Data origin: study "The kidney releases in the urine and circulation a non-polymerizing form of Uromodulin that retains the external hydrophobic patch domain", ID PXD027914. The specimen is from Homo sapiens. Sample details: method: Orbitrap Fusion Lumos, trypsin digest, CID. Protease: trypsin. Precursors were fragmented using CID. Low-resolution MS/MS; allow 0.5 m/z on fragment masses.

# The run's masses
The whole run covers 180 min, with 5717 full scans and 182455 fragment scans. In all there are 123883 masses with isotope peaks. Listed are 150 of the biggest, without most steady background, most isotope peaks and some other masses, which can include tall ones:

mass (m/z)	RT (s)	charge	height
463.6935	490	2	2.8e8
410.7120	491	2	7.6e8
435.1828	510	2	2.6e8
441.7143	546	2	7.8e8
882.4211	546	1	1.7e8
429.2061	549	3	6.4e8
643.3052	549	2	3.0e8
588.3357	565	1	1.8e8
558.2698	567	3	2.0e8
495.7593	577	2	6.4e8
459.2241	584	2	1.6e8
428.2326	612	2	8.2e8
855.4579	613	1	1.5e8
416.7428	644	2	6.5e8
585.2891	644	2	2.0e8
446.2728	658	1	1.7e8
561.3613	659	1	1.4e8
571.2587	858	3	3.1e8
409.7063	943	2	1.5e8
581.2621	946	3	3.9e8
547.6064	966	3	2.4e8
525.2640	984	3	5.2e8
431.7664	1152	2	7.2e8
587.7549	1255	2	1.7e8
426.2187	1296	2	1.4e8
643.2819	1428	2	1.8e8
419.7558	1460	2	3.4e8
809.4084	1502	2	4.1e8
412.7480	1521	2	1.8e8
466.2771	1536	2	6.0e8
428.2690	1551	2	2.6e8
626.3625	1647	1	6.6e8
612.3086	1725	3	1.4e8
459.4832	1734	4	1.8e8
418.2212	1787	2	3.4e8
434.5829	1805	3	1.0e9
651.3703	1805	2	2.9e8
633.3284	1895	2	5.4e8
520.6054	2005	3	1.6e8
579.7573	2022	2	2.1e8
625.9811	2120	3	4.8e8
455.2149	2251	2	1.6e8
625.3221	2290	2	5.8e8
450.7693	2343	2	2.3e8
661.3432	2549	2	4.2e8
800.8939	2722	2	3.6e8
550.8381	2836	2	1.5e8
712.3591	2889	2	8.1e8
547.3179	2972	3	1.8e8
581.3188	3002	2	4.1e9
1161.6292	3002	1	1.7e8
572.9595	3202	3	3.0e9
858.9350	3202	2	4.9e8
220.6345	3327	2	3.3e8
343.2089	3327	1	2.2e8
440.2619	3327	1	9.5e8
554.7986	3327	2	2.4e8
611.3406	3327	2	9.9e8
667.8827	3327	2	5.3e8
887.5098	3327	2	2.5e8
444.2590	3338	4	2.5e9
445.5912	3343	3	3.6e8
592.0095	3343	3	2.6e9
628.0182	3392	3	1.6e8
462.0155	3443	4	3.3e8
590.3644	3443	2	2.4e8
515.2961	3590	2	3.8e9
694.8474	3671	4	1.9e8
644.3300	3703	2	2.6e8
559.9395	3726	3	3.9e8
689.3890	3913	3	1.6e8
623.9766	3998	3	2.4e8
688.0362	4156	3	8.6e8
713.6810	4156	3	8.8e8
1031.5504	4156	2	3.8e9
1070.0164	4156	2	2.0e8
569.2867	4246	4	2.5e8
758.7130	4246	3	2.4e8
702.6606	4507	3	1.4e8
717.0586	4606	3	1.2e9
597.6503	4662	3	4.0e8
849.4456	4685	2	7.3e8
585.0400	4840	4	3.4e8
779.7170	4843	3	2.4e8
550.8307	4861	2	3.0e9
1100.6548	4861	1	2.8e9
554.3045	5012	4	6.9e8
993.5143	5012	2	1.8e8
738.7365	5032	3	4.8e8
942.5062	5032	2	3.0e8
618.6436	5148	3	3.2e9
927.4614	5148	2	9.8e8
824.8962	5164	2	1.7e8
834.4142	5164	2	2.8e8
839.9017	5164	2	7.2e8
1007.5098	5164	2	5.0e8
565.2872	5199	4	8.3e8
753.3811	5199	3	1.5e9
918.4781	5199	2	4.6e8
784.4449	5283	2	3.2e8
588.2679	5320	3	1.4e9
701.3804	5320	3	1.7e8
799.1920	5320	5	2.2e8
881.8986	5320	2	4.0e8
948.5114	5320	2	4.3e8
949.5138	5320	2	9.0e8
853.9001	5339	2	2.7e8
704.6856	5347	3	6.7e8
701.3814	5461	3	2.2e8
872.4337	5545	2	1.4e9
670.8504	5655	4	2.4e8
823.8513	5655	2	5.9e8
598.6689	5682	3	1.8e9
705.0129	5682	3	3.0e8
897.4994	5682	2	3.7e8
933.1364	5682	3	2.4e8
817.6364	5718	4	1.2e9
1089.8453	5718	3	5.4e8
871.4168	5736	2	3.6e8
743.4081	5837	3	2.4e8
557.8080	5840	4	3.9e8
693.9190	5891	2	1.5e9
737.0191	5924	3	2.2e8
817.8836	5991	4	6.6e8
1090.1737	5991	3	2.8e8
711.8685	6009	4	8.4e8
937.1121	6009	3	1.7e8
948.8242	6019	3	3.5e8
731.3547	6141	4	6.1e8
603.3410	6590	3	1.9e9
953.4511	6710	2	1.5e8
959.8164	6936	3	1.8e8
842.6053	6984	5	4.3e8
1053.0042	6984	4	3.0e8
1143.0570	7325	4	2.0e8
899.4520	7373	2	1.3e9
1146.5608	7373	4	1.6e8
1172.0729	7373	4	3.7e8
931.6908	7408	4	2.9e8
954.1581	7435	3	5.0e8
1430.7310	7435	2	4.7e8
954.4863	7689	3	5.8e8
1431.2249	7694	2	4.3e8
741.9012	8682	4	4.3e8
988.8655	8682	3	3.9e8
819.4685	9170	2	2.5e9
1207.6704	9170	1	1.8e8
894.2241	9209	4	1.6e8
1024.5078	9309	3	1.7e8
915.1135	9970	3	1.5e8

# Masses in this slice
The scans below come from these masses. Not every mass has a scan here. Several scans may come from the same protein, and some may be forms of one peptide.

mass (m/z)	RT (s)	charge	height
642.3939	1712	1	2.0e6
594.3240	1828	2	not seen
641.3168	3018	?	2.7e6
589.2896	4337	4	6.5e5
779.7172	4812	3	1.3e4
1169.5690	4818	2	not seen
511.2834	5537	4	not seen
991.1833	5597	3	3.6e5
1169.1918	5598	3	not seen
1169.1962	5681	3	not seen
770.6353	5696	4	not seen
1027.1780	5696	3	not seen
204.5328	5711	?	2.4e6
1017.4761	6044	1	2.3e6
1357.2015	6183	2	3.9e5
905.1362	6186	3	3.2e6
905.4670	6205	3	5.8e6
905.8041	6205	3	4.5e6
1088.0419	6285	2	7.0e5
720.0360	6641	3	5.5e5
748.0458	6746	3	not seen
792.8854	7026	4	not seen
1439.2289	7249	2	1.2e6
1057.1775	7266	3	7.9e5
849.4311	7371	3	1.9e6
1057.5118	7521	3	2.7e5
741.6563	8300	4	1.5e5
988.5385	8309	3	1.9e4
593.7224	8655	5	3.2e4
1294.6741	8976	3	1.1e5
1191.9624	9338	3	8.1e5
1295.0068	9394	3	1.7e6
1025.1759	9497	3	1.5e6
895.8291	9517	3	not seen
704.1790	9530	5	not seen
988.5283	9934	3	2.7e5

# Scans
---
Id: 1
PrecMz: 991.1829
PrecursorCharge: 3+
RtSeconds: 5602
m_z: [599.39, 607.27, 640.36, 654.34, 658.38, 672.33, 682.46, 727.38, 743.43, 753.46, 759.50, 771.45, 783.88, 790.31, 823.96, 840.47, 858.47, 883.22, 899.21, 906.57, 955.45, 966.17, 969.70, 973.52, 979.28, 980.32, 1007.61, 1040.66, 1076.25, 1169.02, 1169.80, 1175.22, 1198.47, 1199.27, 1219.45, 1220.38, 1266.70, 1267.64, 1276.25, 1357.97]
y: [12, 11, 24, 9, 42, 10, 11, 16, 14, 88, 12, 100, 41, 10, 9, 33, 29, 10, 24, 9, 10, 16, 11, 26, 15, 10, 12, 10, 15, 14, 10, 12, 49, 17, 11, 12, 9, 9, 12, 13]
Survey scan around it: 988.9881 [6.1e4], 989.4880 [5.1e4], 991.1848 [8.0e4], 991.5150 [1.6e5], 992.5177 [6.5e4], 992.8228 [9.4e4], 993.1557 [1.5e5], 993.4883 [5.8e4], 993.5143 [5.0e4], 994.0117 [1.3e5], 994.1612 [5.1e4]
Proposed sequence: EKYLTWASRQEPSQ[+0.9840]GTTTFAVTSILR - 55%; or EKYLTWASRQ[+0.9840]EPSQGTTTFAVTSILR - 25%
From: Immunoglobulin heavy constant alpha 1 (IGHA1, P01876)
Peak identities for the first candidate:
mz,ion
759.50,y7+
790.31,y15++
906.57,y8+
1007.61,y9+
1040.66,y19++
1076.25,y20++
1169.02,y21++
1266.70,y12+
1276.25,y23++
1357.97,y24++

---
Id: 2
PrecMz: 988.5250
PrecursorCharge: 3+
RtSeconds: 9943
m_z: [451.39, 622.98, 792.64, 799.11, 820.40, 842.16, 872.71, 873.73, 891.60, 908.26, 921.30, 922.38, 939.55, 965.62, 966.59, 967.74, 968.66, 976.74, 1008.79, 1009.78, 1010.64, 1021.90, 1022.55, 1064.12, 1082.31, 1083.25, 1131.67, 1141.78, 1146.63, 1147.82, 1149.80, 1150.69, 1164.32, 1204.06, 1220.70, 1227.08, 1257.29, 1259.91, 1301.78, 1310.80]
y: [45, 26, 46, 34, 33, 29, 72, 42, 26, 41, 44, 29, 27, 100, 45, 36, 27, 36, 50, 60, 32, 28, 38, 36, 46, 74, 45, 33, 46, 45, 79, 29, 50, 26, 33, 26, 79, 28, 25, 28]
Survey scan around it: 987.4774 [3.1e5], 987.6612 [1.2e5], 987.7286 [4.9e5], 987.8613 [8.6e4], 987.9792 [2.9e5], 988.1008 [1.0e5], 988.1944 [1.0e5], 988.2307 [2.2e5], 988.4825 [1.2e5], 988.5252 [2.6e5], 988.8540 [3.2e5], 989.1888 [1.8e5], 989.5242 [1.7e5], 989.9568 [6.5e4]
Proposed sequence: LSLHRPALEDLLLGSEANLTC[+57.0215]TLTGLR - 90%
From: Immunoglobulin heavy constant alpha 1 (IGHA1, P01876) (or a close relative)
Peak identities:
mz,ion
451.39,b4+
820.40,y7+
921.30,y8+
922.38,y8+ 13C
965.62,b18++
1022.55,b19++
1257.29,y23++
1259.91,b23++

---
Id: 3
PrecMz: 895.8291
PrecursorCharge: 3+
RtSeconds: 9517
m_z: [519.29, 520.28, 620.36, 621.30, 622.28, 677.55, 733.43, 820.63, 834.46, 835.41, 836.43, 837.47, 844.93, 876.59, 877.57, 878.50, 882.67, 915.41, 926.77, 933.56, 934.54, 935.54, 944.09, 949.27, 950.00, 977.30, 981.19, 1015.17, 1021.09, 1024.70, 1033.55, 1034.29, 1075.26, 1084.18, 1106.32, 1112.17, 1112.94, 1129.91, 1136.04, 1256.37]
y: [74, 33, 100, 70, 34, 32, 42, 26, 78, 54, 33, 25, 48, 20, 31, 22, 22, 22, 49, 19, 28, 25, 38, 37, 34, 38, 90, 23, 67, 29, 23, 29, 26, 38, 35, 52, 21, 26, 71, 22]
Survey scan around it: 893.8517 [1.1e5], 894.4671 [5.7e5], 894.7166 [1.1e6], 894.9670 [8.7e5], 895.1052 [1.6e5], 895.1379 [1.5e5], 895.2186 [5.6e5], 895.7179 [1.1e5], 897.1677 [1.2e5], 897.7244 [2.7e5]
Proposed sequence: VHLLPPPSEELALNELVTLTC[+57.0215]LAR - 90%
From: Immunoglobulin heavy constant alpha 1 (IGHA1, P01876) (or a close relative)
Peak identities:
mz,ion
519.29,y4+
520.28,y4+ 13C
620.36,y5+
733.43,y6+
820.63,b15++
834.46,y7+
835.41,y7+ 13C
915.41,y8-H2O+
926.77,b17++
933.56,y8+
977.30,b18++
1015.17,y18++
1024.70,b19-H2O++
1033.55,b19++
1075.26,b20-H2O++
1084.18,b20++
1112.17,y20++
1256.37,b23++

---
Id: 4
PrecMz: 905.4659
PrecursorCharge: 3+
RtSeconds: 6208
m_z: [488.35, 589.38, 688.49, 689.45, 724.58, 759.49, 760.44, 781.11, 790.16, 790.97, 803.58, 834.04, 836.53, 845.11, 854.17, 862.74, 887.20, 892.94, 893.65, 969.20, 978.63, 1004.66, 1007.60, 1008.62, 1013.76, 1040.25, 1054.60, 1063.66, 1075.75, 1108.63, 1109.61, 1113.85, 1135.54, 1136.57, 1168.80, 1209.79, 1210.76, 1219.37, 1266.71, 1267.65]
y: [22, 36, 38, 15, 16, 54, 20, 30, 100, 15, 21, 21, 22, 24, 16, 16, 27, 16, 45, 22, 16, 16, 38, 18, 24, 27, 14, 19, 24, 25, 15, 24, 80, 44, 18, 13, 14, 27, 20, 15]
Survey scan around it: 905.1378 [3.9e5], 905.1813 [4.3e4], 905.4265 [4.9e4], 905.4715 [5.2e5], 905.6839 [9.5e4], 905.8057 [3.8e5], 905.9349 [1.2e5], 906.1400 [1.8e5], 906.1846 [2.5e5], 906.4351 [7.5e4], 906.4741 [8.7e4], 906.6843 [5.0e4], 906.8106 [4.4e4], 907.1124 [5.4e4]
Proposed sequence: YLTWASRQEPSQ[+0.9840]GTTTFAVTSILR - 40%; or YLTWASRQ[+0.9840]EPSQGTTTFAVTSILR - 40%
From: Immunoglobulin heavy constant alpha 1 (IGHA1, P01876), if the peptide is right
Peak identities for the first candidate:
mz,ion
488.35,y4+
589.38,y5+
688.49,y6+
689.45,y6+ 13C
759.49,y7+
760.44,y7+ 13C
790.16,y15++
978.63,b17++
1007.60,y9+
1008.62,y9+ 13C
1054.60,b19-H2O++
1063.66,b19++
1108.63,y10+
1109.61,y10+ 13C
1135.54,b9+
1136.57,b9+ 13C
1209.79,y11+
1210.76,y22-H2O++
1266.71,y12+
1267.65,y12+ 13C

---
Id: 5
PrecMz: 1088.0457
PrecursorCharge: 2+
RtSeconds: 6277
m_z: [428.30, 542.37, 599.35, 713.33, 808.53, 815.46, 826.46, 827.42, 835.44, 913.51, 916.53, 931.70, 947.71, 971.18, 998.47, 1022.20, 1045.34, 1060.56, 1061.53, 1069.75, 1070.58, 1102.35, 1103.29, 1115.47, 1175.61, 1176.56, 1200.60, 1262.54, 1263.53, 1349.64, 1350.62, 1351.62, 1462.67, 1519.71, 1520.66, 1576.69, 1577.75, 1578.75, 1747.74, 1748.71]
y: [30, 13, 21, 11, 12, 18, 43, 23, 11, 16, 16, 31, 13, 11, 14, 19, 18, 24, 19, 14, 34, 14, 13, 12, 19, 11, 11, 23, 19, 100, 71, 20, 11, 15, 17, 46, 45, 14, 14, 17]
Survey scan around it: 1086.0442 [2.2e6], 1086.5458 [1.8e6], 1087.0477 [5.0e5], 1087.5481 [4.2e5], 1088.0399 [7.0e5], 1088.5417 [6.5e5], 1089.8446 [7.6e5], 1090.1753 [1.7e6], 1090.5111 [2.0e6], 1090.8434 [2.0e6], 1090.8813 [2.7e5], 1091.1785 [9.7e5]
Proposed sequence: VTITADKSTSTAYMELSSLR with an M+1 precursor - 60%
From: Immunoglobulin heavy variable 1-69 (IGHV1-69, P01742), if the peptide is right
Peak identities:
mz,ion
835.44,y7+
998.47,y8+
1069.75,y9+

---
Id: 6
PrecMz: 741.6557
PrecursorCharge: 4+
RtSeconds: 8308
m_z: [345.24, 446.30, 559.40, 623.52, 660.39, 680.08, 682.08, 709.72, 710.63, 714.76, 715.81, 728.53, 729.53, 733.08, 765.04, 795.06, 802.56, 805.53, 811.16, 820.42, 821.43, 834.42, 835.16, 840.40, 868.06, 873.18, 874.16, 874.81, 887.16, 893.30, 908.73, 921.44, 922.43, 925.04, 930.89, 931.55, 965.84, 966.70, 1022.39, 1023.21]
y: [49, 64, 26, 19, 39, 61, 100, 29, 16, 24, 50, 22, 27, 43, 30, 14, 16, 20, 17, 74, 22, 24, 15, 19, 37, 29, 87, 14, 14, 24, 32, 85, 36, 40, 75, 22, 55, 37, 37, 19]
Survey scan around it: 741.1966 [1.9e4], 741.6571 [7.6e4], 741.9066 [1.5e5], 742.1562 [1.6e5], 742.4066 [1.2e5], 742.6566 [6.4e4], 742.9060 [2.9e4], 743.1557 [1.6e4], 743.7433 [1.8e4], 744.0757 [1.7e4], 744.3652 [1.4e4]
The same neutral mass as scan 2, in a different charge state, but 27 min earlier. Shared peaks include scan 2's b18++, b19++, y7+ and y8+.
Proposed sequence: LSLHRPALEDLLLGSEANLTC[+57.0215]TLTGLR - 99%
From: Immunoglobulin heavy constant alpha 1 (IGHA1, P01876) (or a close relative)
Peak identities:
mz,ion
345.24,y3+
446.30,y4+
559.40,y5+
623.52,b11++
660.39,y6+
680.08,b12++
682.08,b19+++
765.04,b14++
802.56,b22+++ or y7-H2O+
820.42,y7+
821.43,y7+ 13C
840.40,b23+++
873.18,b16++
874.16,b24+++
908.73,b17++
921.44,y8+
922.43,y8+ 13C
930.89,b26+++
965.84,b18++
1022.39,b19++

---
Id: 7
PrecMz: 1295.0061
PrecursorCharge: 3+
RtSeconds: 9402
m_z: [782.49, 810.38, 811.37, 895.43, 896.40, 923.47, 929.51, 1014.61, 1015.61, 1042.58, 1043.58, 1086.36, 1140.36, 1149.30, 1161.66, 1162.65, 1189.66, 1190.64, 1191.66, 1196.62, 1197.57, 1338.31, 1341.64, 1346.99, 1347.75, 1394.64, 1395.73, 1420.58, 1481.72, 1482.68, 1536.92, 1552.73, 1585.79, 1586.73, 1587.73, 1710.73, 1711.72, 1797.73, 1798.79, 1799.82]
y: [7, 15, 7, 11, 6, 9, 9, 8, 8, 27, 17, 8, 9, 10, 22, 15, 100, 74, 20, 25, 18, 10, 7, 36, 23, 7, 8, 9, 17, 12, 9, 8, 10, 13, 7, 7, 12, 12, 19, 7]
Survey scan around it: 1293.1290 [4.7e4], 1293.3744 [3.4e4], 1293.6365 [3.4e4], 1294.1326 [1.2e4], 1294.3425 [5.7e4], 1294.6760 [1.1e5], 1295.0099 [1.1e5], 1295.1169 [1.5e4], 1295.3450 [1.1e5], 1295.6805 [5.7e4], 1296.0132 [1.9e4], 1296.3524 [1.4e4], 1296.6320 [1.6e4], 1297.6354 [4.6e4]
Proposed sequence: RTVAAPSVFIFPPSDEQ[+0.9840]LKSGTASVVC[+57.0215]LLNNFYPR with an M+1 precursor - 85%; or RTVAAPSVFIFPPSDEQLKSGTASVVC[+57.0215]LLN[+0.9840]NFYPR with an M+1 precursor - 5%
From: Immunoglobulin kappa constant (IGKC, P01834)
Peak identities for the first candidate:
mz,ion
782.49,b8+
810.38,y6+
811.37,y6+ 13C
923.47,y7+
929.51,b9+
1014.61,a10+
1042.58,b10+
1043.58,b10+ 13C
1086.36,b20++
1149.30,y20++
1161.66,a11+
1189.66,b11+
1190.64,b11+ 13C
1196.62,y9+
1197.57,y9+ 13C
1338.31,y24-H2O++
1346.99,y24++
1394.64,y11+
1395.73,y11+ 13C
1420.58,y25++
1481.72,y12+
1482.68,y12+ 13C
1536.92,b29++
1552.73,y13+
1585.79,b15+
1710.73,y15+

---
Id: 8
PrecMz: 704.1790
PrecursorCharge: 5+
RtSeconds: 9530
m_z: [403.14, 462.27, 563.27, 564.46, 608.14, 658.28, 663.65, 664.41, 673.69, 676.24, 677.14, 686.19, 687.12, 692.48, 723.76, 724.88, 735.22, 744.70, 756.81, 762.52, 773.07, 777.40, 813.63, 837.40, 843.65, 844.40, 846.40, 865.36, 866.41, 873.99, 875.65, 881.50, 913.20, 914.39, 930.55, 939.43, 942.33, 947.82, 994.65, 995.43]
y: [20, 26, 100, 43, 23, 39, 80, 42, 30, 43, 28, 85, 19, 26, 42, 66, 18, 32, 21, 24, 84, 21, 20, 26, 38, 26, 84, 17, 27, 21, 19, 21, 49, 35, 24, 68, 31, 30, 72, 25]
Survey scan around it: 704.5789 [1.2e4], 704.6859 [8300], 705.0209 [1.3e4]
Proposed sequence: SGNTFRPEVHLLPPPSEELALNELVTLTCLAR - 90%
From: Immunoglobulin heavy constant alpha 1 (IGHA1, P01876) (or a close relative)
Peak identities:
mz,ion
462.27,y4+
563.27,y5+
564.46,y5+ 13C
673.69,y12++
676.24,y6+
724.88,b13++ or b20+++
762.52,b21+++
777.40,y7+
843.65,b23+++
865.36,b16++
881.50,b24+++
994.65,b18++

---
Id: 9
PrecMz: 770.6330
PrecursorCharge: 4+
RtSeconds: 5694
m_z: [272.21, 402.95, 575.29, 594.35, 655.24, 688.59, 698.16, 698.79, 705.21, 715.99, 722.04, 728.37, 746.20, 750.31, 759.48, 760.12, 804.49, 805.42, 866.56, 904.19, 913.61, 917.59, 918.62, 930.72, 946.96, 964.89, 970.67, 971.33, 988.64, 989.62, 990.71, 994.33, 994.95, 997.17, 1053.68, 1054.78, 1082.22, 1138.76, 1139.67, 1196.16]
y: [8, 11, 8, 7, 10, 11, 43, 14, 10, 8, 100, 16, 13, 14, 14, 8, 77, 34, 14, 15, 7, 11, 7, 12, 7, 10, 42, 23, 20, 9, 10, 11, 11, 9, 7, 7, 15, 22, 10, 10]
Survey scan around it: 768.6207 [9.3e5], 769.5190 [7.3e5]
Proposed sequence: VAAEDWKKGDTFSCMVGHEALPLAFTQK - 90%
From: Immunoglobulin heavy constant alpha 1 (IGHA1, P01876)
Peak identities:
mz,ion
402.95,y7++
594.35,y5+
698.16,b19+++
722.04,b20+++
759.48,b21+++
804.49,y7+
805.42,y7+ 13C
866.56,y16++
913.61,b17++
917.59,y8+
918.62,y8+ 13C
946.96,y25+++
970.67,y26+++
988.64,y9+
989.62,y9+ 13C
990.71,y18++
994.33,y27+++
1082.22,b20++
1138.76,b21++

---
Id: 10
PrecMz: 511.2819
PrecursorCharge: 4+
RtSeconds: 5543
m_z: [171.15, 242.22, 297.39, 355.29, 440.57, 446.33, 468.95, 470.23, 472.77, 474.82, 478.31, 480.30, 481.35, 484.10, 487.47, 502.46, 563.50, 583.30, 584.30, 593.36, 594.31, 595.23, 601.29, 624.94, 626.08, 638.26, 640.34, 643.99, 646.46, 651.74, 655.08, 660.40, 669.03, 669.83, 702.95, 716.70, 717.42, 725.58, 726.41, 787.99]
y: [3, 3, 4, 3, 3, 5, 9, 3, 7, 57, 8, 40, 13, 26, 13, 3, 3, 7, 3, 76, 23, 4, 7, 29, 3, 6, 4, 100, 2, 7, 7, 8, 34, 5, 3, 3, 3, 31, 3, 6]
Proposed sequence: unassigned

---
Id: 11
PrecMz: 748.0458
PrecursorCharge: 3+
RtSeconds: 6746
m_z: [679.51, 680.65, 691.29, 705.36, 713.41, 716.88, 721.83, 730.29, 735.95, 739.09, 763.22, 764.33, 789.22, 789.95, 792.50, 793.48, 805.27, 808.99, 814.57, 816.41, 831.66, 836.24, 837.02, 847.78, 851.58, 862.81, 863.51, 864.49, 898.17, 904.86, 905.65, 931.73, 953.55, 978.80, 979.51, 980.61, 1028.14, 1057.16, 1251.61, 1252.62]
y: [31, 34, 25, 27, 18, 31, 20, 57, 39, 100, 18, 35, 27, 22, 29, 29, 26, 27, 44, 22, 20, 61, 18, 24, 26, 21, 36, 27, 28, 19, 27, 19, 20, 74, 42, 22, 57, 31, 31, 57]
Proposed sequence: no reliable match

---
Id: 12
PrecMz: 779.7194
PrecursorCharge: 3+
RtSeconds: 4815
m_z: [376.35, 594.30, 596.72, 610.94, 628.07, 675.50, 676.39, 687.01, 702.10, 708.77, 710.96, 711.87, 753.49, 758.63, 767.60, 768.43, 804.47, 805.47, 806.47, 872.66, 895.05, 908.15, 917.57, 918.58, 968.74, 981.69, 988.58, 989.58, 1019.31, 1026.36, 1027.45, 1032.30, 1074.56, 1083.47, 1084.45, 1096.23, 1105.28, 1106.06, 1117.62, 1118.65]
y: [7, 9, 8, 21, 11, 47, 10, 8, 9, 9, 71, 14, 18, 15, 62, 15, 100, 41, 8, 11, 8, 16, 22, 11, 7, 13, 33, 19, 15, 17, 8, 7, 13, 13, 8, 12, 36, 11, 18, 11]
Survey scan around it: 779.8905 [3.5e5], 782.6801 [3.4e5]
Relative to scan 9, this peptide measures about 742.37 Da lighter. The peaks in common include that scan's y5+, y7+, y8+ and y9+. Moved by the same mass, divided by the ion's charge: that scan's b20++ to 710.96 (b13++ here), b21++ to 767.60 (b14++ here).
Proposed sequence: KGDTFSC[+57.0215]MVGHEALPLAFTQK - 99%
From: Immunoglobulin heavy constant alpha 1 (IGHA1, P01876)
Peak identities:
mz,ion
376.35,y3+
594.30,y5+
610.94,b11++
628.07,y11++
675.50,b12++
710.96,b13++
767.60,b14++
804.47,y7+
805.47,y7+ 13C
872.66,b16++
895.05,y16++
908.15,b17++
917.57,y8+
918.58,y8+ 13C
968.74,y17++
981.69,b18++
988.58,y9+
989.58,y9+ 13C
1019.31,y18++
1026.36,b9+
1027.45,b9+ 13C
1032.30,b19++
1083.47,b10+
1084.45,b10+ 13C
1096.23,b20++ or y20-H2O++
1105.28,y20++
1117.62,y10+
1118.65,y10+ 13C

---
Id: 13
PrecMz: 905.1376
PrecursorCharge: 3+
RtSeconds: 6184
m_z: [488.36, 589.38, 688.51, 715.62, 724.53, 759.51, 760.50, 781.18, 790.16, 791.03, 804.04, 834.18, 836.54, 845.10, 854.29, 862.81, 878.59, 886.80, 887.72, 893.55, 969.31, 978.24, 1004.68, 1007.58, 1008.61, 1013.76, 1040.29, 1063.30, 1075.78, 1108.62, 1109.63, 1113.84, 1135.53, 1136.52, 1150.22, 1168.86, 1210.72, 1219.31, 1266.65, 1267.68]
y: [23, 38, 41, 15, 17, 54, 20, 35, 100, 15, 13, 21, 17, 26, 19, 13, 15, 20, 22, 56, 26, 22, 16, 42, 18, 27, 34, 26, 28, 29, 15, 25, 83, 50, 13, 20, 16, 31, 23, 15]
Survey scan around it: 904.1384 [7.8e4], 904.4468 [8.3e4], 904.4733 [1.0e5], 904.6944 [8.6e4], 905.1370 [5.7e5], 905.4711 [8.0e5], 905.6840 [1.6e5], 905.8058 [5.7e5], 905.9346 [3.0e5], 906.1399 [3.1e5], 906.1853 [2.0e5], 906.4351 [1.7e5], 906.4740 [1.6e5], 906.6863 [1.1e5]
Proposed sequence: YLTWASRQEPSQGTTTFAVTSILR - 99%
From: Immunoglobulin heavy constant alpha 1 (IGHA1, P01876)
Peak identities:
mz,ion
488.36,y4+
589.38,y5+
688.51,y6+
724.53,b12++
759.51,y7+
760.50,y7+ 13C
790.16,y15++
854.29,b15++ or y16++
878.59,b7+
978.24,b17++
1004.68,b18-H2O++
1007.58,y9+
1008.61,y9+ 13C
1013.76,b18++
1040.29,y19++
1063.30,b19++
1075.78,y20++
1108.62,y10+
1109.63,y10+ 13C
1113.84,b20++
1135.53,b9+
1136.52,b9+ 13C
1168.86,y21++
1219.31,y22++
1266.65,y12+ or y23-H2O++

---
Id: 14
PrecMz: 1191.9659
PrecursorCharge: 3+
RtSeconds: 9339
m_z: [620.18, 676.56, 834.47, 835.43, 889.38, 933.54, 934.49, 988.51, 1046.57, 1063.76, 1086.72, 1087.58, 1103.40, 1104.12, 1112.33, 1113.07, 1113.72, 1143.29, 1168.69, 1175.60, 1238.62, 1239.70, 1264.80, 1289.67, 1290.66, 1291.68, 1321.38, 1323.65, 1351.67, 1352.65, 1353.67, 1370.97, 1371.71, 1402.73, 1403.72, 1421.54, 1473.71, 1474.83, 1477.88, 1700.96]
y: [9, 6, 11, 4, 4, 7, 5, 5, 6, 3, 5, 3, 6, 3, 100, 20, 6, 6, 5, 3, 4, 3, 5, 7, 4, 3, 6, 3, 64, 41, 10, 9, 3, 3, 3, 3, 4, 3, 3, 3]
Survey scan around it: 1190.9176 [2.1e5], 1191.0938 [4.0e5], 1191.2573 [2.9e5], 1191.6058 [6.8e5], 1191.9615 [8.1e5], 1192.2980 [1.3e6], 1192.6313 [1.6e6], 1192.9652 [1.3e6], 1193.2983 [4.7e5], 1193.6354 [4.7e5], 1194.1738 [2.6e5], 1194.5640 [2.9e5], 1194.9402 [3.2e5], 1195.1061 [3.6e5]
Relative to scan 3, this peptide measures about 888.41 Da heavier. The peaks in common include scan 3's y7+, y8+ and y20++. Moved by the same mass, divided by the ion's charge: that scan's b15++ to 1264.80 (b23++ here), b17++ to 1370.97 (b25++ here), b19++ to 1477.88 (b27++ here).
Proposed sequence: SGNTFRPEVHLLPPPSEELALNELVTLTC[+57.0215]LAR - 90%
From: Immunoglobulin heavy constant alpha 1 (IGHA1, P01876) (or a close relative)
Peak identities:
mz,ion
620.18,y5+ or b11++
676.56,b12++
834.47,y7+
835.43,y7+ 13C
889.38,b8+
933.54,y8+
988.51,b9+
1046.57,y9+
1063.76,y19++
1086.72,b20++
1112.33,y20++
1143.29,b21++
1168.69,y21++
1175.60,y10+
1238.62,b11+
1239.70,b11+ 13C
1264.80,b23++
1289.67,y11+
1290.66,y11+ 13C
1321.38,b24++
1323.65,a12+
1351.67,b12+
1352.65,b12+ 13C
1370.97,b25++
1402.73,y12+
1403.72,y12+ 13C
1473.71,y13+
1474.83,y13+ 13C
1477.88,b27++

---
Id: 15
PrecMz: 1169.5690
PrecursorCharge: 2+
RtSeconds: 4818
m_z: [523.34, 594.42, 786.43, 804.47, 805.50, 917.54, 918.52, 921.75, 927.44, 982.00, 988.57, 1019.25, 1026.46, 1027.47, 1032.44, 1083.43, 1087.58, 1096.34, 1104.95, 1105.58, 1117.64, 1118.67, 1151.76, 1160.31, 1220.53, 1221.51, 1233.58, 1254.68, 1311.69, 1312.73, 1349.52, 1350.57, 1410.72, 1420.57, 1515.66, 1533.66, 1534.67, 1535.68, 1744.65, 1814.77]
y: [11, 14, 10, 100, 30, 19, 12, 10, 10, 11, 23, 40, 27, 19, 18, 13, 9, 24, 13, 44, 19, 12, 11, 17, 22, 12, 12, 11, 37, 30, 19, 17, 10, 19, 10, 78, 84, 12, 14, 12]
Proposed sequence: KGDTFSC[+57.0215]MVGHEALPLAFTQK with an M+1 precursor - 90%
From: Immunoglobulin heavy constant alpha 1 (IGHA1, P01876)
Peak identities:
mz,ion
523.34,y4+
594.42,y5+
786.43,y7-H2O+
804.47,y7+
805.50,y7+ 13C
917.54,y8+
918.52,y8+ 13C
927.44,b8+
988.57,y9+
1019.25,y18++
1026.46,b9+
1027.47,b9+ 13C
1083.43,b10+
1104.95,y20++
1117.64,y10+
1118.67,y10+ 13C
1160.31,precursor-H2O++
1220.53,b11+
1221.51,b11+ 13C
1254.68,y11+
1311.69,y12+
1312.73,y12+ 13C
1349.52,b12+
1350.57,b12+ 13C
1410.72,y13+
1420.57,b13+
1515.66,b14-H2O+
1533.66,b14+
1534.67,b14+ 13C
1814.77,b17+

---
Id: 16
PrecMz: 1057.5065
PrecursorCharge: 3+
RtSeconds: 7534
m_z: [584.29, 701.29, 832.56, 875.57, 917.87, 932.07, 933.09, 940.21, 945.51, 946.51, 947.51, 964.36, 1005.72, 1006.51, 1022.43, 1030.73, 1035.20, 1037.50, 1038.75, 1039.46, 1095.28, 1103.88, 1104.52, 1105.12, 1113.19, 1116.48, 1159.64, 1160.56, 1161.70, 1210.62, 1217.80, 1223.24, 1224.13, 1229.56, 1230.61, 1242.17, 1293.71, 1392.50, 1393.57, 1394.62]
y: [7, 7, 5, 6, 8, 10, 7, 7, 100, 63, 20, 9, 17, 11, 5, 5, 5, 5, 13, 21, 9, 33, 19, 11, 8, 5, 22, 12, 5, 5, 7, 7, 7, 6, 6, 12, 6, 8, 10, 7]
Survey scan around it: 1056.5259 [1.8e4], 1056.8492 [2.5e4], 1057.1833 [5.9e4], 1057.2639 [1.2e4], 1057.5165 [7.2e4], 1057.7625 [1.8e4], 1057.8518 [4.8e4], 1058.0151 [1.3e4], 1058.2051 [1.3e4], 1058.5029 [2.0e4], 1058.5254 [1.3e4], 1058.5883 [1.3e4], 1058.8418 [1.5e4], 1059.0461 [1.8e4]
Proposed sequence: N[+0.9840]FPPSQDASGDLYTTSSQLTLPATQC[+57.0215]LAGK with an M+1 precursor - 35%; or NFPPSQDASGDLYTTSSQ[+0.9840]LTLPATQC[+57.0215]LAGK with an M+1 precursor - 25%
From: Immunoglobulin heavy constant alpha 1 (IGHA1, P01876), if the peptide is right
Peak identities for the first candidate:
mz,ion
945.51,y9+
946.51,y9+ 13C
1103.88,b21-H2O++ or y21-H2O++
1159.64,y11+
1160.56,y11+ 13C
1393.57,b13+
1394.62,b13+ 13C

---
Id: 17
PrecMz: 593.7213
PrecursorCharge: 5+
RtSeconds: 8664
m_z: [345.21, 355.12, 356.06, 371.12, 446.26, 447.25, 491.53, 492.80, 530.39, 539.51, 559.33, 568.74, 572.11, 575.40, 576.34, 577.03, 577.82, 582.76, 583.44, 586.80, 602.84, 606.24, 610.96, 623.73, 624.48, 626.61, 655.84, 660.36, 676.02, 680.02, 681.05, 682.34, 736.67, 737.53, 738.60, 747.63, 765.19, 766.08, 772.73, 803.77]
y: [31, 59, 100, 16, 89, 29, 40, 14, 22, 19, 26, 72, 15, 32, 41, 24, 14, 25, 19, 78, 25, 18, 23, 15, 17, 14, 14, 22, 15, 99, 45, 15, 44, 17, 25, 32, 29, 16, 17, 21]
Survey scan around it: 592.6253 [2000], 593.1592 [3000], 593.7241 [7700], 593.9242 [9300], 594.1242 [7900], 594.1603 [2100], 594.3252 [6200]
Relative to scan 6, the neutral mass is about 0.98 Da heavier. Shared peaks include scan 6's b12++, b14++, y3+, y4+, y5+ and y6+.
Proposed sequence: LSLHRPALEDLLLGSEAN[+0.9840]LTC[+57.0215]TLTGLR - 80%
From: Immunoglobulin heavy constant alpha 1 (IGHA1, P01876) (or a close relative), if the peptide is right
Peak identities:
mz,ion
345.21,y3+
446.26,y4+
447.25,y4+ 13C
491.53,b13+++
559.33,y5+
575.40,y10++
610.96,y11++
660.36,y6+
680.02,b12++
736.67,b13++
747.63,y14++
765.19,b14++
803.77,y15++

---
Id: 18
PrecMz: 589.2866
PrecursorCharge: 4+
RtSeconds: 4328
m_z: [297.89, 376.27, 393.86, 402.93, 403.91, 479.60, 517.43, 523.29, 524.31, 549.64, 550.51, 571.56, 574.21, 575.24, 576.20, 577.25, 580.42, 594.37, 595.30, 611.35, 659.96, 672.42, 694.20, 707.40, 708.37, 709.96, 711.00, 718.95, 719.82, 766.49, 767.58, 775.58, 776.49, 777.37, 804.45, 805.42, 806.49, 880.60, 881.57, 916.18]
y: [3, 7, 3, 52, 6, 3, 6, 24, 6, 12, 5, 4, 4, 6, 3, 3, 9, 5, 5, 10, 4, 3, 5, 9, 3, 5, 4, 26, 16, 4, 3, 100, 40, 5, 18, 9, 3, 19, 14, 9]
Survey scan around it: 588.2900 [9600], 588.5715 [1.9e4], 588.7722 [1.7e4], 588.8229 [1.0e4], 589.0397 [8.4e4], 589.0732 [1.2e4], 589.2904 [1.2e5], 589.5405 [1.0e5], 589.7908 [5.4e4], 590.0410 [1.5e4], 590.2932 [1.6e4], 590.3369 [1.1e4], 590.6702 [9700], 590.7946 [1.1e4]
Proposed sequence: KGDTFSC[+57.0215]M[+15.9949]VGHEALPLAFTQK with an M+1 precursor - 85%
From: Immunoglobulin heavy constant alpha 1 (IGHA1, P01876)
Peak identities:
mz,ion
376.27,y3+
402.93,y7++
523.29,y4+
524.31,y4+ 13C
577.25,y5-NH3+
594.37,y5+
611.35,b17+++
707.40,y6+
708.37,y6+ 13C
718.95,b13++
775.58,b14++
804.45,y7+
805.42,y7+ 13C
880.60,b16++
916.18,b17++

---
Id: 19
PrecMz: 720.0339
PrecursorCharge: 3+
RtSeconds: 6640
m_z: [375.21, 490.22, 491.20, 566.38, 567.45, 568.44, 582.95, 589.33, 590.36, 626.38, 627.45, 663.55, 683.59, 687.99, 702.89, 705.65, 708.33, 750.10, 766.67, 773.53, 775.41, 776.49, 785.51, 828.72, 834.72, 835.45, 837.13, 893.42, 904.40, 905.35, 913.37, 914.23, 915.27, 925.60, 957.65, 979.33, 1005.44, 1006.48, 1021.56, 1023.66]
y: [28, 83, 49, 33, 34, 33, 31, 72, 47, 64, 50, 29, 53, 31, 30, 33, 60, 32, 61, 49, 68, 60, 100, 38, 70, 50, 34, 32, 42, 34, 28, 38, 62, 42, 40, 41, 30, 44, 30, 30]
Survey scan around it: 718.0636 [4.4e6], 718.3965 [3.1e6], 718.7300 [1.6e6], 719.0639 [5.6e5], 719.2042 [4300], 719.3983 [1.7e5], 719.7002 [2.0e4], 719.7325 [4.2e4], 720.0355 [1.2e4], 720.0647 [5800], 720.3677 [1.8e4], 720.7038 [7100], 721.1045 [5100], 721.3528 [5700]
Proposed sequence: ILLQGTPVAQMTEDAVDAER with an M+1 precursor - 90%
From: Complement C3 (C3, P01024)
Peak identities:
mz,ion
375.21,y3+
490.22,y4+
589.33,y5+
626.38,b6+
766.67,y14++
775.41,y7+
834.72,b16++
904.40,y8+
1005.44,y9+
1021.56,b10+

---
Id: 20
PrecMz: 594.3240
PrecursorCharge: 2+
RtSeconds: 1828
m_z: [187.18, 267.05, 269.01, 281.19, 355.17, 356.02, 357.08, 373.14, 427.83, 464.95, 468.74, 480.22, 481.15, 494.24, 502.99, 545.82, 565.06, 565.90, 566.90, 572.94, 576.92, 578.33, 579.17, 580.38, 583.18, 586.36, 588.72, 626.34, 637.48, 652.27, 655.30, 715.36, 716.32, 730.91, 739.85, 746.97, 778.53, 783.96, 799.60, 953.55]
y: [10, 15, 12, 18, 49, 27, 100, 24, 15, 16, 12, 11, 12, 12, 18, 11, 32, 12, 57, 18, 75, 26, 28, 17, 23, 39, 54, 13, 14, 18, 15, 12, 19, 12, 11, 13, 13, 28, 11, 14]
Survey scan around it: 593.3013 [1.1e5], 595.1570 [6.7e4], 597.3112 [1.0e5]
Proposed sequence: not identified

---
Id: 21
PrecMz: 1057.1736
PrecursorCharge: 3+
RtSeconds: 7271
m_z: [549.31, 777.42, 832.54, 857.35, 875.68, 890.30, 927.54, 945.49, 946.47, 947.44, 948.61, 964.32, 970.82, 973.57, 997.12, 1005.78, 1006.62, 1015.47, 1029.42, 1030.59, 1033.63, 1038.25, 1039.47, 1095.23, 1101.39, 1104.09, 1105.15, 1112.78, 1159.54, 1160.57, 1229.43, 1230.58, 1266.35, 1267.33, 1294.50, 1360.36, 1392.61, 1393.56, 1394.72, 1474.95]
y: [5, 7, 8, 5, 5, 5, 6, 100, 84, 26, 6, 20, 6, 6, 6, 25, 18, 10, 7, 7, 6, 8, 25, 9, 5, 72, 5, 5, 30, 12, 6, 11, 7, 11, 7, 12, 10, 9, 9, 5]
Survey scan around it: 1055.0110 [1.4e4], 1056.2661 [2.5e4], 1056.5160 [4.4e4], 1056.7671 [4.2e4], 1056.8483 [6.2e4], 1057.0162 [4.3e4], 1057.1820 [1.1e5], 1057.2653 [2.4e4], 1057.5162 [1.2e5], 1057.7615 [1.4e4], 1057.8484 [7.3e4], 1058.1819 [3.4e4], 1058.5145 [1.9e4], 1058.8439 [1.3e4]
Proposed sequence: NFPPSQDASGDLYTTSSQLTLPATQC[+57.0215]LAGK with an M+1 precursor - 20%; or NFPPSQDASGDLYTTSSQ[+0.9840]LTLPATQC[+57.0215]LAGK - 20%; or N[+0.9840]FPPSQDASGDLYTTSSQLTLPATQC[+57.0215]LAGK - 5%
From: Immunoglobulin heavy constant alpha 1 (IGHA1, P01876), if the peptide is right
Peak identities for the first candidate:
mz,ion
777.42,y7+
832.54,b16-H2O++
857.35,b8+
945.49,y9+
970.82,y18++
1005.78,b19++
1112.78,b21++
1159.54,y11+
1160.57,y11+ 13C
1229.43,b12+
1392.61,b13+
1393.56,b13+ 13C

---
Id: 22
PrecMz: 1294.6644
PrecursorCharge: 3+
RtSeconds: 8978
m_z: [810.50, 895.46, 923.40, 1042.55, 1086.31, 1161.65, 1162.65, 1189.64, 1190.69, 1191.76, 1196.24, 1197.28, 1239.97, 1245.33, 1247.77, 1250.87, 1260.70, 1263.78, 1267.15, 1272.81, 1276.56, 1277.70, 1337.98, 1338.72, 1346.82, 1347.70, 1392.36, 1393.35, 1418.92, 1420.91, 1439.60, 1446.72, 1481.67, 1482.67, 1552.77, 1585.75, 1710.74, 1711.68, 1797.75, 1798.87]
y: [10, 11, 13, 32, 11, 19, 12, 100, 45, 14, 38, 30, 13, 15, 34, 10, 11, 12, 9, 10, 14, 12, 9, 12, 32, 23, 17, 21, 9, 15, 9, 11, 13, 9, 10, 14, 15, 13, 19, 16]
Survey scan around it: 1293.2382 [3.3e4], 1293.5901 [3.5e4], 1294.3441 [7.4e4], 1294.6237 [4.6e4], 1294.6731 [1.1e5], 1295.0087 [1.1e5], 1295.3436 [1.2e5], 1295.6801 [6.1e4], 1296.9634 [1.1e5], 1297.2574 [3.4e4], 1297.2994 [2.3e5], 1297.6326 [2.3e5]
Proposed sequence: RTVAAPSVFIFPPSDEQLKSGTASVVC[+57.0215]LLNNFYPR with an M+1 precursor - 40%; or RTVAAPSVFIFPPSDEQ[+0.9840]LKSGTASVVC[+57.0215]LLNNFYPR - 35%
From: Immunoglobulin kappa constant (IGKC, P01834), if the peptide is right
Peak identities for the first candidate:
mz,ion
923.40,y7+
1042.55,b10+ or b19++
1086.31,b20++
1189.64,b11+
1190.69,b11+ 13C
1346.82,y24++
1481.67,y12+
1482.67,y12+ 13C
1552.77,y13+
1585.75,b15+
1710.74,y15+
1711.68,y15+ 13C
1797.75,y16+
1798.87,y16+ 13C

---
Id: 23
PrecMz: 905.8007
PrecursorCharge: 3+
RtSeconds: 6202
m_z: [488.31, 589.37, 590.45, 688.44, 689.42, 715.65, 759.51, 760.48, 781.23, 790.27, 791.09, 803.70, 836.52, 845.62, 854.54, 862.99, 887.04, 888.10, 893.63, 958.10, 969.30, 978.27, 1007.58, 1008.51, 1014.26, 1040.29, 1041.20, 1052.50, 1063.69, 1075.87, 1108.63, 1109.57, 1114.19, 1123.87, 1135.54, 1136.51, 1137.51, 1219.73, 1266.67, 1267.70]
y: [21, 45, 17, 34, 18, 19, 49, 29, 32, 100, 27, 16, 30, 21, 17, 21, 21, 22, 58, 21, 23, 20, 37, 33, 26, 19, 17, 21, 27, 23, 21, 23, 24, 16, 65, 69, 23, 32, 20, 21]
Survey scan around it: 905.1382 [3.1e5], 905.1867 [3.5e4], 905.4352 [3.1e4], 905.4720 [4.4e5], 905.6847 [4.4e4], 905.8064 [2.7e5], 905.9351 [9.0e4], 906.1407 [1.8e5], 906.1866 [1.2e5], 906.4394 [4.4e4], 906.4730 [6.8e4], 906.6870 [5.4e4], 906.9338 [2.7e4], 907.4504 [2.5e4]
Proposed sequence: YLTWASRQEPSQ[+0.9840]GTTTFAVTSILR with an M+1 precursor - 45%; or YLTWASRQ[+0.9840]EPSQGTTTFAVTSILR with an M+1 precursor - 45%
From: Immunoglobulin heavy constant alpha 1 (IGHA1, P01876)
Peak identities for the first candidate:
mz,ion
488.31,y4+
589.37,y5+
590.45,y5+ 13C
688.44,y6+
689.42,y6+ 13C
759.51,y7+
760.48,y7+ 13C
790.27,y15++
854.54,b15++
1007.58,y9+
1014.26,b18++
1063.69,b19++
1108.63,y10+
1114.19,b20++
1135.54,b9+
1219.73,y22++
1266.67,y12+

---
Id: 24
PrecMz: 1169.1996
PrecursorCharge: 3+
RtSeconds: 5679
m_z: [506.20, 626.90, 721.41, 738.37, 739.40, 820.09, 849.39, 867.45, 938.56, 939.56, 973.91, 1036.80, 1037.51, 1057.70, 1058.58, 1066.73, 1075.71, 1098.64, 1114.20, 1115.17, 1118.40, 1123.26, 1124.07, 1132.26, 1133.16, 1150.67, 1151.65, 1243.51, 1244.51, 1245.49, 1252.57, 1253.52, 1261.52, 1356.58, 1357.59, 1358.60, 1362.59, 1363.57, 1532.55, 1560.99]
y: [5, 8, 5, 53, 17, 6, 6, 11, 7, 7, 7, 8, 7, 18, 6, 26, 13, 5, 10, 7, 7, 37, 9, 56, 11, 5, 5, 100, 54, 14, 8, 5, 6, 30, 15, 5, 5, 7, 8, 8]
Proposed sequence: SAVQGPPERDLC[+57.0215]GC[+57.0215]YSVSSVLPGC[+47.9847]AEPWNHGK - 35%
From: Immunoglobulin heavy constant alpha 1 (IGHA1, P01876), if the peptide is right
Peak identities:
mz,ion
721.41,y6-NH3+
738.37,y6+
739.40,y6+ 13C
849.39,y7-H2O+
867.45,y7+
938.56,y8+
1037.51,b10+
1066.73,b20-H2O++
1075.71,b20++
1098.64,y20++
1123.26,b21-H2O++
1132.26,b21++
1150.67,b11+
1151.65,b11+ 13C
1243.51,y11+
1244.51,y11+ 13C
1356.58,y12+
1357.59,y12+ 13C
1532.55,y27++
1560.99,y28++

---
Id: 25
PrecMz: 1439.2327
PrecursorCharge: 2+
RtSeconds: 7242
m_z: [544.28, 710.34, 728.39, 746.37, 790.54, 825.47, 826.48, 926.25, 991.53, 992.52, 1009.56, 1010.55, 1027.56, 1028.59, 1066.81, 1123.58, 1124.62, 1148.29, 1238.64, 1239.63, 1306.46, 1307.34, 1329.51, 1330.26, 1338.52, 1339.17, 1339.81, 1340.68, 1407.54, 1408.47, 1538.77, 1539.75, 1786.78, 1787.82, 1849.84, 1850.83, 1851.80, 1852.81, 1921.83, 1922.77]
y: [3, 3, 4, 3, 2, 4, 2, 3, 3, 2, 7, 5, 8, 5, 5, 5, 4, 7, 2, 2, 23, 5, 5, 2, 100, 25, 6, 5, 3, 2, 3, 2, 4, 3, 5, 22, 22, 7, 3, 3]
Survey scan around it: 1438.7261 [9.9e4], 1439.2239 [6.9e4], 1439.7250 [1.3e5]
Proposed sequence: LREERDLVLTIAQC[+57.0215]GLDSQDPVHGR - 90%; or TTPPSVYPLAPGSAAQTNSM[+15.9949]VTLGC[+57.0215]LVK with an M+1 precursor - 5%
From: ELMO domain-containing protein 3 (ELMOD3, Q96FG2)
Peak identities for the first candidate:
mz,ion
790.54,y7-H2O+
1123.58,y10+
1338.52,b11+
1850.83,b16-NH3+
1851.80,b16-NH3+ 13C

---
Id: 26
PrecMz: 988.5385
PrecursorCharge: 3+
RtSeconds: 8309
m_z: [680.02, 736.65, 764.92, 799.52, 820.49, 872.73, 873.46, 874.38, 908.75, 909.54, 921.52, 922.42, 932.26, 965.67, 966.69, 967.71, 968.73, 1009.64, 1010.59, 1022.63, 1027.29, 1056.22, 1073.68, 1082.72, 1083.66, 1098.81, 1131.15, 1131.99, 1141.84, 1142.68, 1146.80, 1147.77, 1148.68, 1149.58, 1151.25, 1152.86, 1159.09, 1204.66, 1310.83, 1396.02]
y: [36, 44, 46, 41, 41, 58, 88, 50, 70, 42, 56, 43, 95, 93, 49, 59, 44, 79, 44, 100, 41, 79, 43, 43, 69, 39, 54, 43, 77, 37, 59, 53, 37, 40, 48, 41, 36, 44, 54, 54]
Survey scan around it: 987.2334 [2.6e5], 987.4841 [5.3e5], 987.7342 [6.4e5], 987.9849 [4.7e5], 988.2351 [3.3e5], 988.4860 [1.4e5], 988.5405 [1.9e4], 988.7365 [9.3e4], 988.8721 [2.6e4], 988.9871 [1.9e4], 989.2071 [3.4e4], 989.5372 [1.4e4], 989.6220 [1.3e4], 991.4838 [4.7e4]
The same neutral mass as scan 6, in a different charge state and at about the same time. Recurring here: that scan's b12++, b14++, b16++, b17++, b18++, y7+ and y8+.
Proposed sequence: LSLHRPALEDLLLGSEANLTC[+57.0215]TLTGLR - 90%
From: Immunoglobulin heavy constant alpha 1 (IGHA1, P01876) (or a close relative)
Peak identities:
mz,ion
680.02,b12++
736.65,b13++
764.92,b14++
820.49,y7+
873.46,b16++
908.75,b17++
921.52,y8+
965.67,b18++
1152.86,b21++

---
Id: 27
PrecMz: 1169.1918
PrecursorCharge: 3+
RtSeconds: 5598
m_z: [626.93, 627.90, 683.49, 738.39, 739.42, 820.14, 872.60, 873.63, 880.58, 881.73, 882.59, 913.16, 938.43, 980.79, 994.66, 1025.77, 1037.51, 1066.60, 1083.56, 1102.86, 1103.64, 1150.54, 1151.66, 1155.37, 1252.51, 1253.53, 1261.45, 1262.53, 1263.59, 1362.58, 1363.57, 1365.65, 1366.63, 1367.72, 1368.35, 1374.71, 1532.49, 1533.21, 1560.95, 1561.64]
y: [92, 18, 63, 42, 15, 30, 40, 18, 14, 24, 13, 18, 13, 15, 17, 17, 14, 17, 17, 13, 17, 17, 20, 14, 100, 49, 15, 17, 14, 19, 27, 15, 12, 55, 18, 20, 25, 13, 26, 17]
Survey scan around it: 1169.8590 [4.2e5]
Proposed sequence: SAVQGPPERDLC[+57.0215]GC[+47.9847]YSVSSVLPGC[+57.0215]AEPWNHGK - 35%
From: Immunoglobulin heavy constant alpha 1 (IGHA1, P01876), if the peptide is right
Peak identities:
mz,ion
626.93,y11++
683.49,y12++
738.39,y6+
739.42,y6+ 13C
820.14,y15++
913.16,y17++
938.43,y8+
994.66,y18++
1037.51,b10+
1083.56,y29+++
1150.54,b11+
1155.37,y10+
1252.51,y11+
1253.53,y11+ 13C
1365.65,y12+
1366.63,y12+ 13C
1367.72,b13+
1532.49,y27++
1560.95,y28++

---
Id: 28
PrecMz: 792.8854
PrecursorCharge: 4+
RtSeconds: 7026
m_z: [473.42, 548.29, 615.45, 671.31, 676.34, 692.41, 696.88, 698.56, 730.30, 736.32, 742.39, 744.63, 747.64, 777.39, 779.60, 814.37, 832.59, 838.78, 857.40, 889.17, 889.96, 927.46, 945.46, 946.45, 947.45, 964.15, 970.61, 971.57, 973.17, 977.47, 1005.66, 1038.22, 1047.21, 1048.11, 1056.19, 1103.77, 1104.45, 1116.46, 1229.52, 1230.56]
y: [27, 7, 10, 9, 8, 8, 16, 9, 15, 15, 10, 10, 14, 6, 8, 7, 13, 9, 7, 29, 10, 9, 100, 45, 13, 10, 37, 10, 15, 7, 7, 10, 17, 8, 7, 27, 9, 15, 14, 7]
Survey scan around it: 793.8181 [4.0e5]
Proposed sequence: NFPPSQDASGDLYTTSSQLTLPATQC[+57.0215]LAGK - 90%
From: Immunoglobulin heavy constant alpha 1 (IGHA1, P01876)
Peak identities:
mz,ion
473.42,y9++
548.29,y5+
615.45,b12++
671.31,b6+
676.34,y6+
744.63,y14++
777.39,y7+
832.59,b16-H2O++
838.78,y16++
857.40,b8+
889.17,y17++
927.46,y9-H2O+ or b9-NH3+
945.46,y9+
946.45,y9+ 13C
970.61,y18++
1005.66,b19++
1047.21,b20-H2O++
1056.19,b20++
1116.46,b11+
1229.52,b12+
1230.56,b12+ 13C

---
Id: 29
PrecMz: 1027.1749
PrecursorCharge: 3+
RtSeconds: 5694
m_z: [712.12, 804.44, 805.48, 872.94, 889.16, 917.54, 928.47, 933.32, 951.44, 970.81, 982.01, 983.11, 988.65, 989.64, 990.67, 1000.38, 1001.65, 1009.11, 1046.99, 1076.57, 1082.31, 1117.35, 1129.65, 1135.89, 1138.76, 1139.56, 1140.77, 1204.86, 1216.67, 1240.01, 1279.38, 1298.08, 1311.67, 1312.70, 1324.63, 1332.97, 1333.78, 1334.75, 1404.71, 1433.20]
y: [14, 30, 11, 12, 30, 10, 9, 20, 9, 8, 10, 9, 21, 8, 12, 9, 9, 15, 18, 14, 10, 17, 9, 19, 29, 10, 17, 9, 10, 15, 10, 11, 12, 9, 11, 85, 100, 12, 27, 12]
The same neutral mass as scan 9, in a different charge state and at about the same time. The peaks in common include scan 9's b21++, y7+, y8+, y9+ and y18++.
Proposed sequence: VAAEDWKKGDTFSCMVGHEALPLAFTQK - 90%
From: Immunoglobulin heavy constant alpha 1 (IGHA1, P01876)
Peak identities:
mz,ion
804.44,y7+
805.48,y7+ 13C
917.54,y8+
928.47,b8+
988.65,y9+
989.64,y9+ 13C
990.67,y18++
1076.57,y20++
1129.65,b21-H2O++
1138.76,b21++
1140.77,y21++
1204.86,y22++
1279.38,b24++
1298.08,y23++
1311.67,y12+
1312.70,y12+ 13C

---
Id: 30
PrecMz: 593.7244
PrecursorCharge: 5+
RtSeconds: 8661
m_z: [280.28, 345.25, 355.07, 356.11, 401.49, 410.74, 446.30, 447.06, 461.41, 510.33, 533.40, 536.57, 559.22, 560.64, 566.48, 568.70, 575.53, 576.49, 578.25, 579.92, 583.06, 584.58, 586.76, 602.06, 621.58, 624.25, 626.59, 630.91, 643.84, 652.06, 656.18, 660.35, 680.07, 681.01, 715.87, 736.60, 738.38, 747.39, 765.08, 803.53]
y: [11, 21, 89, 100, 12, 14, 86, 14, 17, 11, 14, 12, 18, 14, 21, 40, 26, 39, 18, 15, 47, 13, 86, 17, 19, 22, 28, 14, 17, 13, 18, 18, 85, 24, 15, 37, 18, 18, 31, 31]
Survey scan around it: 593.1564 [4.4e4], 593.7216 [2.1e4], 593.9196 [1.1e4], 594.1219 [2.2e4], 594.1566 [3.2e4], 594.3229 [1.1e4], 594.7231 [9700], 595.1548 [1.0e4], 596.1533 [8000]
Compared with scan 6, this peptide measures about 0.99 Da heavier. The peaks in common include that scan's b12++, b14++, y3+, y4+, y5+ and y6+.
Proposed sequence: LSLHRPALEDLLLGSEAN[+0.9840]LTC[+57.0215]TLTGLR - 65%; or LSLHRPALEDLLLGSEANLTC[+57.0215]TLTGLR with an M+1 precursor - 20%
From: Immunoglobulin heavy constant alpha 1 (IGHA1, P01876) (or a close relative)
Peak identities for the first candidate:
mz,ion
280.28,y5++
345.25,y3+
410.74,y7++
446.30,y4+
461.41,y8++
559.22,y5+
575.53,y10++
660.35,y6+
680.07,b12++
736.60,b13++
747.39,y14++ or a7+
765.08,b14++

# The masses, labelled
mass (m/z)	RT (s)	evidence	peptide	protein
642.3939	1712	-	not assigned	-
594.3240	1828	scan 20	not assigned	-
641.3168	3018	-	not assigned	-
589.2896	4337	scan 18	KGDTFSC[+57.0215]M[+15.9949]VGHEALPLAFTQK with an M+1 precursor	IGHA1
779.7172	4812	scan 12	KGDTFSC[+57.0215]MVGHEALPLAFTQK	IGHA1
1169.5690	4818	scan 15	KGDTFSC[+57.0215]MVGHEALPLAFTQK with an M+1 precursor	IGHA1
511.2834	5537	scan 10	not assigned	-
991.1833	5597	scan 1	EKYLTWASRQEPSQ[+0.9840]GTTTFAVTSILR (site uncertain)	IGHA1
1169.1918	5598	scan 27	SAVQGPPERDLC[+57.0215]GC[+47.9847]YSVSSVLPGC[+57.0215]AEPWNHGK (only a guess)	IGHA1, if the peptide is right
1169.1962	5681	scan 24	SAVQGPPERDLC[+57.0215]GC[+57.0215]YSVSSVLPGC[+47.9847]AEPWNHGK (only a guess)	IGHA1, if the peptide is right
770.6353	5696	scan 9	VAAEDWKKGDTFSCMVGHEALPLAFTQK	IGHA1
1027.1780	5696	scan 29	VAAEDWKKGDTFSCMVGHEALPLAFTQK	IGHA1
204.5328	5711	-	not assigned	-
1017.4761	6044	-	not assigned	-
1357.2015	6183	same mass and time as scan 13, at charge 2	YLTWASRQEPSQGTTTFAVTSILR	IGHA1
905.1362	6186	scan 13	YLTWASRQEPSQGTTTFAVTSILR	IGHA1
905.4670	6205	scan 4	YLTWASRQEPSQ[+0.9840]GTTTFAVTSILR (only a guess)	IGHA1, if the peptide is right
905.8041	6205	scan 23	YLTWASRQEPSQ[+0.9840]GTTTFAVTSILR with an M+1 precursor (uncertain)	IGHA1
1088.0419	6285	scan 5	VTITADKSTSTAYMELSSLR with an M+1 precursor (uncertain)	IGHV1-69, if the peptide is right
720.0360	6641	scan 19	ILLQGTPVAQMTEDAVDAER with an M+1 precursor	C3
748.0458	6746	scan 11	not assigned	-
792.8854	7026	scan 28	NFPPSQDASGDLYTTSSQLTLPATQC[+57.0215]LAGK	IGHA1
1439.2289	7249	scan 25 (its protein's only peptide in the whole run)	LREERDLVLTIAQC[+57.0215]GLDSQDPVHGR	ELMOD3 (rests on one peptide)
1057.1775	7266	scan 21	NFPPSQDASGDLYTTSSQLTLPATQC[+57.0215]LAGK with an M+1 precursor (only a guess)	IGHA1, if the peptide is right
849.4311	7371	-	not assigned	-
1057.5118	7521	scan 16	N[+0.9840]FPPSQDASGDLYTTSSQLTLPATQC[+57.0215]LAGK with an M+1 precursor (only a guess)	IGHA1, if the peptide is right
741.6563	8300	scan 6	LSLHRPALEDLLLGSEANLTC[+57.0215]TLTGLR	IGHA1 (or a close relative)
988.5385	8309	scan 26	LSLHRPALEDLLLGSEANLTC[+57.0215]TLTGLR	IGHA1 (or a close relative)
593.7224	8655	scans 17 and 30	LSLHRPALEDLLLGSEAN[+0.9840]LTC[+57.0215]TLTGLR (uncertain)	IGHA1 (or a close relative), if the peptide is right
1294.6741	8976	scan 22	RTVAAPSVFIFPPSDEQLKSGTASVVC[+57.0215]LLNNFYPR with an M+1 precursor (only a guess)	IGKC, if the peptide is right
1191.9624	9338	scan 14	SGNTFRPEVHLLPPPSEELALNELVTLTC[+57.0215]LAR	IGHA1 (or a close relative)
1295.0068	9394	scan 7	RTVAAPSVFIFPPSDEQ[+0.9840]LKSGTASVVC[+57.0215]LLNNFYPR with an M+1 precursor	IGKC
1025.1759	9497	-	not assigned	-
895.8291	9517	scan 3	VHLLPPPSEELALNELVTLTC[+57.0215]LAR	IGHA1 (or a close relative)
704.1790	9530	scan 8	SGNTFRPEVHLLPPPSEELALNELVTLTCLAR	IGHA1 (or a close relative)
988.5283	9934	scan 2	LSLHRPALEDLLLGSEANLTC[+57.0215]TLTGLR	IGHA1 (or a close relative)

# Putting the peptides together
- Scans 1, 2, 3, 6, 8, 9, 12, 13, 14, 15, 18, 23, 26, 28, 29 and 30: 8 peptides of Immunoglobulin heavy constant alpha 1 (IGHA1, P01876). These scans cover residues 52-81, 127-153, 222-253 and 274-327 of its 398 residues. 3 of the peptides could also come from a close relative. Scans 4, 16, 17, 21, 24 and 27 may belong here too.